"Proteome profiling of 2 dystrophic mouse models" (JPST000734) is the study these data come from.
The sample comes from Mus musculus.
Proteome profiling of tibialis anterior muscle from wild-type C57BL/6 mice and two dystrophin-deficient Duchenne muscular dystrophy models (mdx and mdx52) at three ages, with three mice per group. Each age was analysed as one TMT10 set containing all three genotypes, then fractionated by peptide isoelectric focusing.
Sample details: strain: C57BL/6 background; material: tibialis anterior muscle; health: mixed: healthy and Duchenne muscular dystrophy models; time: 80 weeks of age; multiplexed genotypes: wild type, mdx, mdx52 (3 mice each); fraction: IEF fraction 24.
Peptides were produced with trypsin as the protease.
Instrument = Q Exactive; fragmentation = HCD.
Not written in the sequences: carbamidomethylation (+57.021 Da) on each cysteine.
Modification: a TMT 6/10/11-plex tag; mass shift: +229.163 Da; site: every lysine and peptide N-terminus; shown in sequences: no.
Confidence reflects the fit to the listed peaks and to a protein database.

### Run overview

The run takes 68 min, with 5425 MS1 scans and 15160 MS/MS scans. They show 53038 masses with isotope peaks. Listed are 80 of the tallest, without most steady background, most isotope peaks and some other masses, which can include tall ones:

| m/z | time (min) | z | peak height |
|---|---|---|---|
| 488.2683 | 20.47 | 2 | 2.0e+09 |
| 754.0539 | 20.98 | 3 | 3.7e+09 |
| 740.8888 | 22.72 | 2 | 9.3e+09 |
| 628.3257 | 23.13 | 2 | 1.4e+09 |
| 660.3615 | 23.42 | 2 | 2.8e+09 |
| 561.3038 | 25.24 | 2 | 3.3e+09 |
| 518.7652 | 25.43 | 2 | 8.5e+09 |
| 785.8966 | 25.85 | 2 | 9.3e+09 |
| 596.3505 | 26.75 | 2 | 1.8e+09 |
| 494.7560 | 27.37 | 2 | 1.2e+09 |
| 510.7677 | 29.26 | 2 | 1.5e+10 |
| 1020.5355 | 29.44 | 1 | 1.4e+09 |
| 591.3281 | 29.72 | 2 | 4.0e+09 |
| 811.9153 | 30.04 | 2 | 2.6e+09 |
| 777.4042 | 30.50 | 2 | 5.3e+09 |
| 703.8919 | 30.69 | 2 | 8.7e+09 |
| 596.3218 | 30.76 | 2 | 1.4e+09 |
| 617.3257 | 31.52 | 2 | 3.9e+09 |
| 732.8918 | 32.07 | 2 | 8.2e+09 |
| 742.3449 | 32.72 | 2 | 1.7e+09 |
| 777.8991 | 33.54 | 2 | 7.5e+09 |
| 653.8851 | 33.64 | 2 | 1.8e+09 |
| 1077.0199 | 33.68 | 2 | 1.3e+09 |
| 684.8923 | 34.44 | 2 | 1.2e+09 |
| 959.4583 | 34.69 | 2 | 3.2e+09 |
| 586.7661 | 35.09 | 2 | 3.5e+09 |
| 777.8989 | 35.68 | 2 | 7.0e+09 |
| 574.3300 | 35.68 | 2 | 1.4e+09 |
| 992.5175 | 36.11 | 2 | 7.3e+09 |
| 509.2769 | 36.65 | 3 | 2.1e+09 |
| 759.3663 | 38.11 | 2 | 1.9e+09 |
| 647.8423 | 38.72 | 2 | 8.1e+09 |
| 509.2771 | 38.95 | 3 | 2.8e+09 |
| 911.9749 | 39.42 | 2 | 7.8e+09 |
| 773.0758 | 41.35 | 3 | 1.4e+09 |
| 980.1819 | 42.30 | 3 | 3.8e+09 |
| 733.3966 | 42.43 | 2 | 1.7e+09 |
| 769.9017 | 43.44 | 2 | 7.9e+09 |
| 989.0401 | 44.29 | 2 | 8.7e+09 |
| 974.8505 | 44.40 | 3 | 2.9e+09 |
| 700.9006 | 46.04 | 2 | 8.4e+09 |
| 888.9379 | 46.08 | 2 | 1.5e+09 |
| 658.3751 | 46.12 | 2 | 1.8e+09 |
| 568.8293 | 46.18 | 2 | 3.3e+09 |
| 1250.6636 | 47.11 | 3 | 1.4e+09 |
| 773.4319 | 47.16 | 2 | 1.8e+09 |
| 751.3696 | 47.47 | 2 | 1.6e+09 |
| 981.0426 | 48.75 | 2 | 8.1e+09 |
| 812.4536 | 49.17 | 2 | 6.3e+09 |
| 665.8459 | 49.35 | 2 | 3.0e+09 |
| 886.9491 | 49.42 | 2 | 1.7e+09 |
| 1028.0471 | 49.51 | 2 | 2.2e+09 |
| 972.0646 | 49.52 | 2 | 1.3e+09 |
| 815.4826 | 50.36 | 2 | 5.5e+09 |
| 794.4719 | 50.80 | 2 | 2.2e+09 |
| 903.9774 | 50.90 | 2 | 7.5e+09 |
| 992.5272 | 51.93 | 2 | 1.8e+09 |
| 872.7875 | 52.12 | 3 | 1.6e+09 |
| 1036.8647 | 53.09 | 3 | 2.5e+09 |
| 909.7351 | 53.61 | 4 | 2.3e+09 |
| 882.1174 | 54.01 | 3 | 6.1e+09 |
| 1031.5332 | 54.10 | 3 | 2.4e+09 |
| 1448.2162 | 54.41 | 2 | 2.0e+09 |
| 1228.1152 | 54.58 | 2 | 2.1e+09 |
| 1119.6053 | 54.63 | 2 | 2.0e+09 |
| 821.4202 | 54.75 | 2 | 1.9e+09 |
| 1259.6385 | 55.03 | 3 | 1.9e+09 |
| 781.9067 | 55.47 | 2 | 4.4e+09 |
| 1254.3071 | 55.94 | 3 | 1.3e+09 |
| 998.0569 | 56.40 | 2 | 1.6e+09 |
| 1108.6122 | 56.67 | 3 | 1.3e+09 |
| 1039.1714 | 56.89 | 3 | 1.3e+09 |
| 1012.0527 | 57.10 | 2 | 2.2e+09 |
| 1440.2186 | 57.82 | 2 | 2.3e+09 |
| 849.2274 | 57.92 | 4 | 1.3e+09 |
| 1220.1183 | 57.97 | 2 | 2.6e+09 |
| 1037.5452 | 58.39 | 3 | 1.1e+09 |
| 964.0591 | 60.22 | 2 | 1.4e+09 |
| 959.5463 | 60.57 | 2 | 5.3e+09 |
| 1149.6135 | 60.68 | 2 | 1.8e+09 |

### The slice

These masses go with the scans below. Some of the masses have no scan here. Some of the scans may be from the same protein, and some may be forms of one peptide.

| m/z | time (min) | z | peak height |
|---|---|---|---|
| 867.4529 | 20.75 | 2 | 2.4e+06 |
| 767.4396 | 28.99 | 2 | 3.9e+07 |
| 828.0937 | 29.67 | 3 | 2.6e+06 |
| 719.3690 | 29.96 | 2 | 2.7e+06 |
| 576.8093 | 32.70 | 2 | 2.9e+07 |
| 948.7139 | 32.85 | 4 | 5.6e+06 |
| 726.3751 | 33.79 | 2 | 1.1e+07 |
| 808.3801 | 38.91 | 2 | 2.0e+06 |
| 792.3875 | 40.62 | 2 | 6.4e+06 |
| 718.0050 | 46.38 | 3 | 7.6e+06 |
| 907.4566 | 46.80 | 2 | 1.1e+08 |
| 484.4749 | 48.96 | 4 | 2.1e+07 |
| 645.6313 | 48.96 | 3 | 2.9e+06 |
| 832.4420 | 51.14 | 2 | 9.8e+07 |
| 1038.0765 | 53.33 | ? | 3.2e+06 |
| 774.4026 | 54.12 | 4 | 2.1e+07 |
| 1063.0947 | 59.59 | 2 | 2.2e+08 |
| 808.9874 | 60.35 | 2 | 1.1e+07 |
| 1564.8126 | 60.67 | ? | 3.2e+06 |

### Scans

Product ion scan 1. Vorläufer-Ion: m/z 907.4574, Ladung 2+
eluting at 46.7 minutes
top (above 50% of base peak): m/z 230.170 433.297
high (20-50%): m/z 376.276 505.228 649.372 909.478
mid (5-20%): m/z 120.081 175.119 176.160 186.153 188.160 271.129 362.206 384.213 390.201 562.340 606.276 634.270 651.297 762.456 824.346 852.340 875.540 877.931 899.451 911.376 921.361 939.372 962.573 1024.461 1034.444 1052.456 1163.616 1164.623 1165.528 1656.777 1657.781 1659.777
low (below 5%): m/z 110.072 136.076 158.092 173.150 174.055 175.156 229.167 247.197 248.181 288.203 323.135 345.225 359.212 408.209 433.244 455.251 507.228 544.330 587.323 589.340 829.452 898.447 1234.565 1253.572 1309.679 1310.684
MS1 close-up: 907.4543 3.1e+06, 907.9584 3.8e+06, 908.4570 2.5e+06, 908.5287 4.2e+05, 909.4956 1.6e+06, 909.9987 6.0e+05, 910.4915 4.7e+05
Hits: {"CDEW(+31.99)SIISEGK": "90%"}
Protein: Serotransferrin (Tf, Q921I1)
Peak labels:
  230.17 whole tag
  362.21 a(1)
  376.28 y(1)
  390.20 b(1)
  433.30 y(2)
  505.23 b(2)
  544.33 y(3)-H2O
  562.34 y(3)
  606.28 a(3)
  634.27 b(3)
  649.37 y(4)
  762.46 y(5)
  824.35 a(4)
  852.34 b(4)
  875.54 y(6)
  898.45 prec-H2O++
  911.38 a(5)
  921.36 b(5)-H2O
  939.37 b(5)
  962.57 y(7)
  1024.46 a(6)
  1034.44 b(6)-H2O
  1052.46 b(6)
  1163.62 y(8)-NH3
  1164.62 y(8)-NH3 iso1
  1234.57 b(8)-H2O
  1309.68 y(9)
  1310.68 y(9) iso1

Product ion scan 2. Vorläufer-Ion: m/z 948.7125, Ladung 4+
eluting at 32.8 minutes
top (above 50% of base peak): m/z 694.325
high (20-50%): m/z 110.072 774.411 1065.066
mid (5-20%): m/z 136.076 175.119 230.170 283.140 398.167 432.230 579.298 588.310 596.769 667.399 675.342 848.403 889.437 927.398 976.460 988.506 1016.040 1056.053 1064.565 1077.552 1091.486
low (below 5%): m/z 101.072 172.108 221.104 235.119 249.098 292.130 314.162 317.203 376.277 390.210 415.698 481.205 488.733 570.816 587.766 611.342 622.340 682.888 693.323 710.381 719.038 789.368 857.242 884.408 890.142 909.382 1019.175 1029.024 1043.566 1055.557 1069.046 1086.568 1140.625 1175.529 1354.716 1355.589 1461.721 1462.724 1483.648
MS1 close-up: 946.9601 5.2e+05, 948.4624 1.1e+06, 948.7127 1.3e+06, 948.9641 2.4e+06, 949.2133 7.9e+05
Hits: {"SDFDPGQDTYQHPPKDSSGQ(+0.98)RVDVSPTSQR with an M+1 precursor": "55%", "SDFDPGQDTYQHPPKDSSGQRVDVSPTSQR with an M+2 precursor": "25%", "SDFDPGQDTYQ(+0.98)HPPKDSSGQRVDVSPTSQR with an M+1 precursor": "5%"}
The 1 Da shift has two readings: isotope or deamidation.
Protein: Aconitate hydratase, mitochondrial (Aco2, Q99KI0)
Peak labels for the first candidate:
  101.07 immonium Q
  110.07 immonium H
  136.08 immonium Y
  175.12 y(1)
  230.17 whole tag
  235.12 int HP
  283.14 int PGQ
  292.13 int YQ
  317.20 b(1)
  390.21 y(3)
  398.17 int DPGQ
  432.23 b(2)
  579.30 b(3)
  588.31 y(5)
  667.40 int PPKD
  675.34 y(6)
  694.33 b(4)
  774.41 y(7)
  848.40 b(6)
  889.44 y(8)
  976.46 b(7)
  988.51 y(9)
  1029.02 y(17)-NH3++
  1091.49 b(8)
  1355.59 b(10)
  1483.65 b(11)

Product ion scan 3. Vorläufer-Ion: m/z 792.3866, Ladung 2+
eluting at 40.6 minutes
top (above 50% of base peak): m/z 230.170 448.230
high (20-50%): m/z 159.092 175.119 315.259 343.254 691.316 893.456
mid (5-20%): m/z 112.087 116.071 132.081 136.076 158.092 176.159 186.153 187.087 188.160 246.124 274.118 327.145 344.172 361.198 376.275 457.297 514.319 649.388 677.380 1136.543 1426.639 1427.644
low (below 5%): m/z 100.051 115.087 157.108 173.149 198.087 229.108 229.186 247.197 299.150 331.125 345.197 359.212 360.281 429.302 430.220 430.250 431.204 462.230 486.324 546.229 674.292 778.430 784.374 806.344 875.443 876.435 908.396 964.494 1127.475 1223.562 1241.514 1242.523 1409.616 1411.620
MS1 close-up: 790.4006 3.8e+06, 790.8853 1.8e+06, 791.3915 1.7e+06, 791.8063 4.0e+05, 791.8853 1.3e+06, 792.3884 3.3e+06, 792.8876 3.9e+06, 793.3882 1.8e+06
Hits: {"LNGYTDAGDSWR": "99%"}
Protein: Angiotensin-converting enzyme (Ace, P09470)
Peak labels:
  112.09 immonium R-NH3
  136.08 immonium Y
  157.11 y(1)-H2O
  158.09 y(1)-NH3
  159.09 immonium W
  175.12 y(1)
  230.17 whole tag
  246.12 int SW-CO
  274.12 int SW
  315.26 a(1)
  331.13 int AGDS
  343.25 b(1)
  344.17 y(2)-NH3
  361.20 y(2)
  429.30 a(2)
  430.22 y(3)-H2O
  431.20 y(3)-NH3
  448.23 y(3)
  457.30 b(2)
  486.32 a(3)
  514.32 b(3)
  546.23 y(4)-NH3
  649.39 a(4)
  674.29 y(6)-NH3
  677.38 b(4)
  691.32 y(6)
  778.43 b(5)
  806.34 y(7)
  875.44 b(6)-H2O
  876.44 b(6)-NH3
  893.46 b(6)
  964.49 b(7)
  1127.48 y(10)
  1136.54 b(9)
  1241.51 y(11)
  1242.52 y(11) iso1

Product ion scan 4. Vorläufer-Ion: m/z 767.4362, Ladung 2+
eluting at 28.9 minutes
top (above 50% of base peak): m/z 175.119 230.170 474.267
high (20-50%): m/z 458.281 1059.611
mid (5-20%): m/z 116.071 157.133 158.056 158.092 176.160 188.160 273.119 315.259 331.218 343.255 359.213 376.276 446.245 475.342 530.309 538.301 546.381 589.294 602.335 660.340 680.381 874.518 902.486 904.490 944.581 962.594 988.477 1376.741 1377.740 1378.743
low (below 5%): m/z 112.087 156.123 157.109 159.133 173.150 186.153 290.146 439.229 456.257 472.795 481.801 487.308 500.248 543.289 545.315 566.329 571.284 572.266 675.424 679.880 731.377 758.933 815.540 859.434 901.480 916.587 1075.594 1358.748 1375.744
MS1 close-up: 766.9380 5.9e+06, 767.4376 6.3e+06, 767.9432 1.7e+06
Hits: {"ESVDAQEAVK": "90%"}
Protein: Xin actin-binding repeat-containing protein 2 (Xirp2, Q4U4S6)
Peak labels:
  230.17 whole tag
  331.22 a(1)
  359.21 b(1)
  376.28 y(1)
  446.25 b(2)
  475.34 y(2)
  545.32 b(3)
  546.38 y(3)
  660.34 b(4)
  675.42 y(4)
  731.38 b(5)
  859.43 b(6)
  874.52 y(6)
  988.48 b(7)

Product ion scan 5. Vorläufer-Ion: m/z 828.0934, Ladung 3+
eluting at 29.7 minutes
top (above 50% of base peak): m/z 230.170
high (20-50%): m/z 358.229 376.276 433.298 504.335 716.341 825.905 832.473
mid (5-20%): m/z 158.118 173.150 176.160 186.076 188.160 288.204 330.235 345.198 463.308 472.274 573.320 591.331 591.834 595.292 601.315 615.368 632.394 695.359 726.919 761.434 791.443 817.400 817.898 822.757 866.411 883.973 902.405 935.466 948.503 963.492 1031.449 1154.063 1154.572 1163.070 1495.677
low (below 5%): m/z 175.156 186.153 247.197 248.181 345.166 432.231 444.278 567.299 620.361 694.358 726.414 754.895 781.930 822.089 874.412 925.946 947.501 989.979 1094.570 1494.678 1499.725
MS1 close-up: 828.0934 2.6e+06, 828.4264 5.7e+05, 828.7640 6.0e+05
Hits: {"QNEDGEEKFDAEQAGK": "99%"}
Protein: ATP-dependent RNA helicase DDX24 (Ddx24, Q9ESV0)
Peak labels:
  230.17 whole tag
  330.24 a(1)
  358.23 b(1)
  376.28 y(1)
  433.30 y(2)
  444.28 a(2)
  472.27 b(2)
  504.34 y(3)
  573.32 a(3)
  601.32 b(3)
  615.37 y(4)-NH3
  620.36 int KFD
  632.39 y(4)
  716.34 b(4)
  726.41 y(9)++
  726.92 y(9)++ iso1
  761.43 y(5)
  781.93 y(10)-H2O++
  817.40 b(10)-NH3++
  817.90 b(10)-NH3++ iso1
  822.09 prec-H2O+++
  825.91 b(10)++
  832.47 y(6)
  874.41 a(6)
  883.97 y(12)++
  902.41 b(6)
  925.95 b(12)++
  947.50 y(7)
  989.98 b(13)++
  1031.45 b(7)
  1094.57 y(8)

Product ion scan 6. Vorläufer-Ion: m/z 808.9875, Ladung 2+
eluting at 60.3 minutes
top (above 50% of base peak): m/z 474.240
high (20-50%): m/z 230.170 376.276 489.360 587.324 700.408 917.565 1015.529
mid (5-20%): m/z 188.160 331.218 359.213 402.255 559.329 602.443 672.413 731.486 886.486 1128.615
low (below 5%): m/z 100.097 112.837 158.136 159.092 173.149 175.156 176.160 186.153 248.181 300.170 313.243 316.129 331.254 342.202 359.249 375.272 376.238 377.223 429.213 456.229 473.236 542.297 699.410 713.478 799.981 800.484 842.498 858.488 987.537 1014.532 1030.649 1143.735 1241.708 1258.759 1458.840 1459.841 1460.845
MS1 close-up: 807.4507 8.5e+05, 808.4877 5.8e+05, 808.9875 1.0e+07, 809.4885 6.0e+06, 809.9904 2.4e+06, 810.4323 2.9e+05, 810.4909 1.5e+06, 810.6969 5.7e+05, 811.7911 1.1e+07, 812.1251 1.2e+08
Hits: {"EDLIWEILK": "99%"}
Protein: Serotransferrin (Tf, Q921I1)
Peak labels:
  159.09 immonium W
  230.17 whole tag
  300.17 int IW
  316.13 int WE
  331.22 a(1)
  342.20 int DLI
  359.21 b(1)
  359.25 y(1)-NH3
  376.28 y(1)
  429.21 int IWE
  456.23 b(2)-H2O
  474.24 b(2)
  489.36 y(2)
  542.30 int LIWE
  559.33 a(3)
  587.32 b(3)
  602.44 y(3)
  672.41 a(4)
  700.41 b(4)
  713.48 y(4)-H2O
  731.49 y(4)
  799.98 prec-H2O++
  800.48 prec-H2O++ iso1
  858.49 a(5)
  886.49 b(5)
  917.57 y(5)
  987.54 a(6)
  1015.53 b(6)
  1030.65 y(6)
  1128.62 b(7)
  1143.74 y(7)
  1241.71 b(8)
  1258.76 y(8)

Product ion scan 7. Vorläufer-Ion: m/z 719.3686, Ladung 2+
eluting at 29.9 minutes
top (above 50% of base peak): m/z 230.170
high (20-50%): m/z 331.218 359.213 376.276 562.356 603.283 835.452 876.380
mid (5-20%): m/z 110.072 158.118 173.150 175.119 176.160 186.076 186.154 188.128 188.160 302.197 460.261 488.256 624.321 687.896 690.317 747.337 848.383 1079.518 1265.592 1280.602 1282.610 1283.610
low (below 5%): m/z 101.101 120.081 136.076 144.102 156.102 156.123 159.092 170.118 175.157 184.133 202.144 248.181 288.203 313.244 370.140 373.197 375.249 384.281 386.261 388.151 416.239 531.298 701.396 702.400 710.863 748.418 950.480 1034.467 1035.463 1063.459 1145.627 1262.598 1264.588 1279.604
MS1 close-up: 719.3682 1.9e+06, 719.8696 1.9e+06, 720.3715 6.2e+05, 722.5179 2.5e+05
Hits: {"EEDSGEWK": "99%"}
Protein: Myomesin 2 (Myom2, Q14BI5)
Peak labels:
  159.09 immonium W
  230.17 whole tag
  331.22 a(1)
  359.21 b(1)
  376.28 y(1)
  460.26 a(2)
  488.26 b(2)
  562.36 y(2)
  603.28 b(3)
  690.32 b(4)
  747.34 b(5)
  748.42 y(4)
  835.45 y(5)
  848.38 a(6)
  876.38 b(6)
  950.48 y(6)
  1079.52 y(7)

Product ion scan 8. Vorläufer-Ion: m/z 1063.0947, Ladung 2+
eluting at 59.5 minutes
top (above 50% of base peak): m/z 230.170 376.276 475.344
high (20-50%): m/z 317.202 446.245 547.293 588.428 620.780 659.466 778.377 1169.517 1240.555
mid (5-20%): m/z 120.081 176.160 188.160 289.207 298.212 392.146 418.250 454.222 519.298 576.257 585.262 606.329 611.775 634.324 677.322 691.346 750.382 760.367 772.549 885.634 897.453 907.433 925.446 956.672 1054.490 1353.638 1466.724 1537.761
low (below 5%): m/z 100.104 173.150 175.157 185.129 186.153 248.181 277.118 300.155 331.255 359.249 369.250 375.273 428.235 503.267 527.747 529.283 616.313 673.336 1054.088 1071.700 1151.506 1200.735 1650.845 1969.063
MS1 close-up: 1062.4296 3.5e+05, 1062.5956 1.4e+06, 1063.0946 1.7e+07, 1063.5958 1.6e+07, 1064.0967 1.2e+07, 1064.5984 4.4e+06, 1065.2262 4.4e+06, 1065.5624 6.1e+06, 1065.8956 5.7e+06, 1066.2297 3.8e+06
Hits: {"SETSGSFEDALLAIVK": "99%"}
Protein: Annexin A4 (Anxa4, P97429)
Peak labels:
  120.08 immonium F
  185.13 int AL
  230.17 whole tag
  277.12 int FE
  289.21 a(1)
  298.21 int ALL
  300.16 int DAL
  317.20 b(1)
  359.25 y(1)-NH3
  369.25 int ALLA
  376.28 y(1)
  392.15 int FED
  418.25 a(2)
  428.24 b(2)-H2O
  446.25 b(2)
  475.34 y(2)
  519.30 a(3)
  529.28 b(3)-H2O
  547.29 b(3)
  588.43 y(3)
  606.33 a(4)
  616.31 b(4)-H2O
  634.32 b(4)
  659.47 y(4)
  673.34 b(5)-H2O
  691.35 b(5)
  750.38 a(6)
  760.37 b(6)-H2O
  772.55 y(5)
  778.38 b(6)
  885.63 y(6)
  897.45 a(7)
  907.43 b(7)-H2O
  925.45 b(7)
  956.67 y(7)
  1054.09 prec-H2O++
  1054.49 b(8)
  1071.70 y(8)
  1151.51 b(9)-H2O
  1169.52 b(9)
  1200.74 y(9)
  1240.56 b(10)
  1353.64 b(11)
  1466.72 b(12)
  1537.76 b(13)
  1650.85 b(14)

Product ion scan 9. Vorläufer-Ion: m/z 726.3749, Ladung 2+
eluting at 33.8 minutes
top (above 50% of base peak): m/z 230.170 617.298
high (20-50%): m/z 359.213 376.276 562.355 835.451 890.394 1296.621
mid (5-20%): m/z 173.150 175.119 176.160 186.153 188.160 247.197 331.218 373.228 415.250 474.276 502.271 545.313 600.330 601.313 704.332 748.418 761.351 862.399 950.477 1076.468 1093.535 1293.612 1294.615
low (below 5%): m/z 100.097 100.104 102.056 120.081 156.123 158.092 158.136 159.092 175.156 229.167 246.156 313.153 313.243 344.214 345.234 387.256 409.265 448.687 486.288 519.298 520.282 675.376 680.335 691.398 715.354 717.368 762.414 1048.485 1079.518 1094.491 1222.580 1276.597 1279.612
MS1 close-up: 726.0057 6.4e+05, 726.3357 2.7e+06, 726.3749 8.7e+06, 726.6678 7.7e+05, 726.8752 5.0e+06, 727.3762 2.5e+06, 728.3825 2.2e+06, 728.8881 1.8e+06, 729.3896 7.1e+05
Against scan 7, the neutral mass is about 14.01 Da heavier. Recurring here: that scan's b(1), y(1), y(2), y(4), y(5) and y(6). Shifted by that mass: scan 7's b(2) to 502.27, b(3) to 617.30, b(4) to 704.33, b(5) to 761.35, b(6) to 890.39.
Hits: {"EE(+14.02)DSGEWK": "75%", "E(+14.02)EDSGEWK": "15%"}
The peaks do not settle the modification site.
Protein: Myomesin 2 (Myom2, Q14BI5)
Peak labels for the first candidate:
  102.06 immonium E
  159.09 immonium W
  230.17 whole tag
  331.22 a(1)
  359.21 b(1)
  376.28 y(1)
  474.28 a(2)
  502.27 b(2)
  562.36 y(2)
  617.30 b(3)
  691.40 y(3)
  704.33 b(4)
  717.37 prec-H2O++
  748.42 y(4)
  761.35 b(5)
  835.45 y(5)
  862.40 a(6)
  890.39 b(6)
  950.48 y(6)
  1048.49 a(7)
  1076.47 b(7)
  1093.54 y(7)

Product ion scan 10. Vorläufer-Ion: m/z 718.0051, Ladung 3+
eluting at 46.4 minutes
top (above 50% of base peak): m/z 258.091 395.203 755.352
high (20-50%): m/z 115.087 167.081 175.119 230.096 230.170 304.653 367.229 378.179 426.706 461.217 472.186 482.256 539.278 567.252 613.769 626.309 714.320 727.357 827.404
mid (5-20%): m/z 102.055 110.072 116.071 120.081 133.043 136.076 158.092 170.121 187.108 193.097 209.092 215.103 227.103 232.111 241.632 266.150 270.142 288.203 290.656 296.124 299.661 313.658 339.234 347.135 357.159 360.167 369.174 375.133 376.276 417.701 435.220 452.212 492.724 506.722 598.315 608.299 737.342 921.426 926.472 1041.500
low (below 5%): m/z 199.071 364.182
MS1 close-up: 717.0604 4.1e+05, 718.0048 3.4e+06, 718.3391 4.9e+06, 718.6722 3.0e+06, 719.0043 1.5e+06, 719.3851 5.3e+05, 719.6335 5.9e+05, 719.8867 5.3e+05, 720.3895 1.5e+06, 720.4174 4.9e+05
Hits: {"HDGSEPCVDVLFGDGYR": "99%"}
Protein: Large ribosomal subunit protein mL53 (Mrpl53, Q9D1H8)
Peak labels:
  102.06 immonium E
  110.07 immonium H
  120.08 immonium F
  133.04 immonium C(cam)
  136.08 immonium Y
  158.09 y(1)-NH3
  175.12 y(1)
  187.11 int VD-CO
  209.09 int EP-H2O
  215.10 int VD
  227.10 int EP
  230.10 int PC-CO
  230.17 whole tag
  241.63 b(2)++
  258.09 int PC
  270.14 b(3)++
  304.65 b(4)-H2O++
  313.66 b(4)++
  339.23 a(1)
  357.16 int PCV
  367.23 b(1)
  369.17 b(5)-H2O++
  375.13 int CVD
  378.18 b(5)++
  395.20 y(3)
  417.70 b(6)-H2O++
  426.71 b(6)++
  472.19 int PCVD
  482.26 b(2)
  506.72 b(7)++
  539.28 b(3)
  567.25 y(5)
  598.32 a(4)
  608.30 b(4)-H2O
  613.77 b(9)++
  626.31 b(4)
  714.32 y(6)
  727.36 a(5)
  737.34 b(5)-H2O
  755.35 b(5)
  827.40 y(7)
  926.47 y(8)
  1041.50 y(9)

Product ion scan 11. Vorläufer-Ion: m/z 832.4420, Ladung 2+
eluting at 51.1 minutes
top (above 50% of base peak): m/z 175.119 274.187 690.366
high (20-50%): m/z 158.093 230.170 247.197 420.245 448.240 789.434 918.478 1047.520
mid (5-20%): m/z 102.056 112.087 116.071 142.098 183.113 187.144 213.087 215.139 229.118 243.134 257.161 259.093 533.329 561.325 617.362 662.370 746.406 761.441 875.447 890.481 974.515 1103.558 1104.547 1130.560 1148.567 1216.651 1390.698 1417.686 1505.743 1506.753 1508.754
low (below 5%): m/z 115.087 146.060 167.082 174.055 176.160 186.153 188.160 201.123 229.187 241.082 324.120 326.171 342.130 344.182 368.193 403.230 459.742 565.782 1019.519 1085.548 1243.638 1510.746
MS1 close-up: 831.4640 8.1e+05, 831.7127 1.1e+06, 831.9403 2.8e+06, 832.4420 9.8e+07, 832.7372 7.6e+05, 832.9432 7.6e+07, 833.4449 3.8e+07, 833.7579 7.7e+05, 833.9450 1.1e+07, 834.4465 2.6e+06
Hits: {"W(+31.99)LEVEETIEVR": "90%"}
Protein: non-specific serine/threonine protein kinase (Obscn, E9QQ96)
Peak labels:
  102.06 immonium E
  112.09 immonium R-NH3
  158.09 y(1)-NH3
  175.12 y(1)
  187.14 int TI-CO
  201.12 int EV-CO
  215.14 int TI
  229.12 int EV
  230.17 whole tag
  241.08 int EE-H2O
  243.13 int LE
  257.16 y(2)-NH3
  259.09 int EE
  274.19 y(2)
  326.17 int ETI-H2O
  344.18 int ETI
  403.23 y(3)
  420.25 a(1)
  448.24 b(1)
  533.33 a(2)
  561.33 b(2)
  617.36 y(5)
  662.37 a(3)
  690.37 b(3)
  746.41 y(6)
  761.44 a(4)
  789.43 b(4)
  875.45 y(7)
  890.48 a(5)
  918.48 b(5)
  974.52 y(8)
  1019.52 a(6)
  1047.52 b(6)
  1085.55 y(9)-H2O
  1103.56 y(9)
  1130.56 b(7)-H2O
  1148.57 b(7)
  1216.65 y(10)
  1243.64 b(8)-H2O
  1390.70 b(9)

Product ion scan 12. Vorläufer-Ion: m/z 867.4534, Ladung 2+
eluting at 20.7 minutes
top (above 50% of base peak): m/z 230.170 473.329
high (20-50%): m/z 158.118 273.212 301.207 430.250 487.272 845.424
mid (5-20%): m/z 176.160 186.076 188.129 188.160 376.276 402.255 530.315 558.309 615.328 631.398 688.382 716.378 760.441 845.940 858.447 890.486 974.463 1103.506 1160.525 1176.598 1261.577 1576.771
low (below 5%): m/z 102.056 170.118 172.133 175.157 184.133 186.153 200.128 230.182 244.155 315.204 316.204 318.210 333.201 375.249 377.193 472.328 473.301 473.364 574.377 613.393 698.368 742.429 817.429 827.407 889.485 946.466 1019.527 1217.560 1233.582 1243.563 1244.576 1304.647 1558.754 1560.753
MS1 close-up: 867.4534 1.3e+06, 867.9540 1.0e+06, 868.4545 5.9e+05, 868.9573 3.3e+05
Hits: {"AEGAGTEEEGTPK": "99%"}
Protein: Brain acid soluble protein 1 (Basp1, Q91XV3)
Peak labels:
  102.06 immonium E
  230.17 whole tag
  273.21 a(1)
  301.21 b(1)
  376.28 y(1)
  402.26 a(2)
  430.25 b(2)
  473.33 y(2)
  487.27 b(3)
  530.32 a(4)
  558.31 b(4)
  574.38 y(3)
  613.39 y(4)-H2O
  615.33 b(5)
  631.40 y(4)
  688.38 a(6)
  698.37 b(6)-H2O
  716.38 b(6)
  742.43 y(5)-H2O
  760.44 y(5)
  817.43 a(7)
  827.41 b(7)-H2O
  845.42 b(7)
  858.45 prec-H2O++
  889.49 y(6)
  890.49 y(6) iso1
  946.47 a(8)
  974.46 b(8)
  1103.51 b(9)
  1160.53 b(10)
  1176.60 y(9)
  1233.58 a(11)
  1243.56 b(11)-H2O
  1261.58 b(11)
  1304.65 y(11)

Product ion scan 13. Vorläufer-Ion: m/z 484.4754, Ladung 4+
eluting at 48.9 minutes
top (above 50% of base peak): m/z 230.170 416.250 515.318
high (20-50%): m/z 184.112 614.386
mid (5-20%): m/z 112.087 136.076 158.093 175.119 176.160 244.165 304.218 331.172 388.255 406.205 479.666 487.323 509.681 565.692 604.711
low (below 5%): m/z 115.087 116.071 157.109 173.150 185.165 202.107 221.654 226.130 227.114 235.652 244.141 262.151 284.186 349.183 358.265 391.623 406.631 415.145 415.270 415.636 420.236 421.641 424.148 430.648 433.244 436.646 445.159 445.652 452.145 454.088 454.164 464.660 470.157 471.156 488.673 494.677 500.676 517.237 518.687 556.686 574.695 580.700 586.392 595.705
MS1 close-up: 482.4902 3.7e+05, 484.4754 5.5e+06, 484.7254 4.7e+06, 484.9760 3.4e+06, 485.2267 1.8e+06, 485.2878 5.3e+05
Hits: {"WVVIGDENYGEGSSR, carrying a calcium ion in place of two protons (+37.947 Da) at an undetermined site": "90%"}
Protein: Aconitate hydratase, mitochondrial (Aco2, Q99KI0)
Peak labels:
  112.09 immonium R-NH3
  136.08 immonium Y
  157.11 y(1)-H2O
  158.09 y(1)-NH3
  175.12 y(1)
  230.17 whole tag
  244.14 y(2)-H2O
  262.15 y(2)
  331.17 y(3)-H2O
  349.18 y(3)
  388.26 a(1)
  406.21 y(4)
  416.25 b(1)
  454.09 int GDE(+37.95)N
  487.32 a(2)
  509.68 y(9)-H2O++
  515.32 b(2)
  517.24 y(5)-H2O
  518.69 y(9)++
  586.39 a(3)
  595.71 y(11)-H2O++
  604.71 y(11)++
  614.39 b(3)

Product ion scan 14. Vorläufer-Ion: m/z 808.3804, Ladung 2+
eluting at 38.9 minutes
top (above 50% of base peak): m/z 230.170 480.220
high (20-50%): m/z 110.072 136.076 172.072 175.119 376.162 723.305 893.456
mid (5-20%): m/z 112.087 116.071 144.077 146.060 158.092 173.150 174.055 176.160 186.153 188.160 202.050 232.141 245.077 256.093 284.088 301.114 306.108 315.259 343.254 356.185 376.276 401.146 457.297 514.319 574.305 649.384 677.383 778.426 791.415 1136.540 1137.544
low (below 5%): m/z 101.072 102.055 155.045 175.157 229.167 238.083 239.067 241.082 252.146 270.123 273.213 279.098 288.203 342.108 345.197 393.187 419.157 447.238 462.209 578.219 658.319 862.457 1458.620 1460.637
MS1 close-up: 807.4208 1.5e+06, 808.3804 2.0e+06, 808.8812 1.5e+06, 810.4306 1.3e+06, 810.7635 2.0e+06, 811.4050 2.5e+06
Compared with scan 3, the neutral mass is about 31.99 Da heavier. Shared peaks include scan 3's b(1), b(2), b(3), b(4), b(5), b(6), b(9) and y(1). Shifted by that mass: scan 3's y(2) to 393.19, y(3) to 480.22, y(6) to 723.31.
Hits: {"LNGYTDAGDSW(+31.99)R": "90%"}
Protein: Angiotensin-converting enzyme (Ace, P09470)
Peak labels:
  112.09 immonium R-NH3
  136.08 immonium Y
  144.08 int NG-CO
  158.09 y(1)-NH3
  172.07 int NG
  175.12 y(1)
  230.17 whole tag
  306.11 int SW(+31.99)
  315.26 a(1)
  343.25 b(1)
  376.16 y(2)-NH3
  393.19 y(2)
  457.30 b(2)
  462.21 y(3)-H2O
  480.22 y(3)
  514.32 b(3)
  578.22 y(4)-NH3
  649.38 a(4)
  677.38 b(4)
  723.31 y(6)
  778.43 b(5)
  893.46 b(6)
  1136.54 b(9)
  1137.54 b(9) iso1

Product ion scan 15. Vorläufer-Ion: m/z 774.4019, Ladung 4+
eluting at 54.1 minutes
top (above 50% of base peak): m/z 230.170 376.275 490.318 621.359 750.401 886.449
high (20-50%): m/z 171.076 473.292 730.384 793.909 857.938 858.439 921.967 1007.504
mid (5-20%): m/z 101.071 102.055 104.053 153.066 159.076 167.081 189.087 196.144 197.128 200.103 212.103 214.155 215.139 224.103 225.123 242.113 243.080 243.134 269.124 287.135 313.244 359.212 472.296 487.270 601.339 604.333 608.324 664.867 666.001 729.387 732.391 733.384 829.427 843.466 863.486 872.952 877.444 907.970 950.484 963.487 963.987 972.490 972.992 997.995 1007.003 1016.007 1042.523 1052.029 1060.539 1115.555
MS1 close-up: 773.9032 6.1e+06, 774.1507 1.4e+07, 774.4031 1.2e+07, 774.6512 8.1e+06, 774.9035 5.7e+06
Hits: {"ELEEISERLEEAGGATSAQVEM(+15.99)NK": "90%"}
Protein: Myosin-8 (Myh8, P13542)
Peak labels:
  101.07 immonium Q
  102.06 immonium E
  104.05 immonium M
  159.08 int SA
  171.08 int TS-H2O
  189.09 int TS
  200.10 int AQ
  215.14 int LE-CO
  225.12 int LE-H2O
  230.17 whole tag
  243.13 int LE
  269.12 int SAQ-H2O
  287.14 int SAQ
  359.21 b(1)
  376.28 y(1)
  472.30 b(2)
  473.29 y(2)-NH3
  490.32 y(2)
  601.34 b(3)
  608.32 b(8)++
  664.87 b(9)++
  729.39 b(10)++
  730.38 b(4)
  793.91 b(11)++
  829.43 b(12)++
  843.47 b(5)
  857.94 b(13)++
  858.44 b(13)++ iso1
  877.44 b(14)-H2O++
  886.45 b(14)++
  921.97 b(15)++
  963.49 b(16)-H2O++
  963.99 b(16)-H2O++ iso1
  972.49 b(16)++
  972.99 b(16)++ iso1
  1007.00 b(17)-H2O++
  1007.50 b(17)-H2O++ iso1
  1016.01 b(17)++
  1042.52 b(18)-H2O++
  1115.56 b(19)++

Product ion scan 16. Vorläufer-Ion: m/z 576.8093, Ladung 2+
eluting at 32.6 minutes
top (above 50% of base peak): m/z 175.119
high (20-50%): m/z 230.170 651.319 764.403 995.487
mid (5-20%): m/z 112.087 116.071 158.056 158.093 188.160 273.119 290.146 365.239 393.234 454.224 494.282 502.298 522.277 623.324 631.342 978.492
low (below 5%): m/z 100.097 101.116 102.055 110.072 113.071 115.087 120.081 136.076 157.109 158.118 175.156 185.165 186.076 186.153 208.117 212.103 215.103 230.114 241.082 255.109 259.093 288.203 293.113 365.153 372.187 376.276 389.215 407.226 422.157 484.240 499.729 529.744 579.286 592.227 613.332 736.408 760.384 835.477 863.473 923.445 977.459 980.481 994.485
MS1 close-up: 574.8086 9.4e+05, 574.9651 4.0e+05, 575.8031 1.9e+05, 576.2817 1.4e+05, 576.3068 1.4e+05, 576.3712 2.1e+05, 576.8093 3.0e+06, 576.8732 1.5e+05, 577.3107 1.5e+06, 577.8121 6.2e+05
Hits: {"YEEIVDR": "85%", "YEELVDR": "15%"}
The I/L forms fit the peaks equally well.
Protein: Neutrophilic granule protein (Ngp, O08692) (or a close relative)
Peak labels for the first candidate:
  102.06 immonium E
  112.09 immonium R-NH3
  136.08 immonium Y
  157.11 y(1)-H2O
  158.09 y(1)-NH3
  175.12 y(1)
  215.10 int VD
  230.17 whole tag
  241.08 int EE-H2O
  259.09 int EE
  273.12 y(2)-NH3
  290.15 y(2)
  365.24 a(1)
  372.19 y(3)-NH3
  389.22 y(3)
  393.23 b(1)
  494.28 a(2)
  502.30 y(4)
  522.28 b(2)
  613.33 y(5)-H2O
  623.32 a(3)
  631.34 y(5)
  651.32 b(3)
  736.41 a(4)
  760.38 y(6)
  764.40 b(4)
  835.48 a(5)
  863.47 b(5)
  978.49 b(6)

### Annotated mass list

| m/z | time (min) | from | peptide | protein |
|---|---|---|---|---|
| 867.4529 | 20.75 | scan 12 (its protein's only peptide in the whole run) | AEGAGTEEEGTPK | Basp1 (rests on one peptide) |
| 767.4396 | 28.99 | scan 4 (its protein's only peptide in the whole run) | ESVDAQEAVK | Xirp2 (rests on one peptide) |
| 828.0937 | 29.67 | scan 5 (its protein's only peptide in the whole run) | QNEDGEEKFDAEQAGK | Ddx24 (rests on one peptide) |
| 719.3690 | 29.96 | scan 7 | EEDSGEWK | Myom2 |
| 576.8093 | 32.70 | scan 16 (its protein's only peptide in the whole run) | YEEIVDR | Ngp (or a close relative) (rests on one peptide) |
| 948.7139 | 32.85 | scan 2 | SDFDPGQDTYQHPPKDSSGQ(+0.98)RVDVSPTSQR with an M+1 precursor (uncertain) | Aco2 |
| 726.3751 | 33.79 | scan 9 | EE(+14.02)DSGEWK (site uncertain) | Myom2 |
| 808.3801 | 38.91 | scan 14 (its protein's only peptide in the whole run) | LNGYTDAGDSW(+31.99)R | Ace (rests on one peptide) |
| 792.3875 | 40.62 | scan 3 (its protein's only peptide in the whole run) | LNGYTDAGDSWR | Ace (rests on one peptide) |
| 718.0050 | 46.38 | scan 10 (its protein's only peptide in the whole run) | HDGSEPCVDVLFGDGYR | Mrpl53 (rests on one peptide) |
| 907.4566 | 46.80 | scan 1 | CDEW(+31.99)SIISEGK | Tf |
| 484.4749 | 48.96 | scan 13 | WVVIGDENYGEGSSR with a calcium ion in place of two protons (+37.947 Da); the site is not settled | Aco2 |
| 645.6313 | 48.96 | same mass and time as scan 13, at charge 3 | WVVIGDENYGEGSSR + a calcium ion in place of two protons (+37.947 Da) (site open) | Aco2 |
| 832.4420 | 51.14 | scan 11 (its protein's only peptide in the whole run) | W(+31.99)LEVEETIEVR | Obscn (rests on one peptide) |
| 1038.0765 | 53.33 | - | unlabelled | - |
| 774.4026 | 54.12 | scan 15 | ELEEISERLEEAGGATSAQVEM(+15.99)NK | Myh8 |
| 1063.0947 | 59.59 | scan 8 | SETSGSFEDALLAIVK | Anxa4 |
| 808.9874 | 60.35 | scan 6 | EDLIWEILK | Tf |
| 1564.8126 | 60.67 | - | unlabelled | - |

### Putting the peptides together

- Scans 1 and 6: 2 peptides of Serotransferrin (Tf, Q921I1). These scans cover residues 279-287 and 373-383 of its 697 residues.
- Scans 2 and 13: 2 peptides of Aconitate hydratase, mitochondrial (Aco2, Q99KI0). These scans cover residues 535-564 and 657-671 of its 780 residues.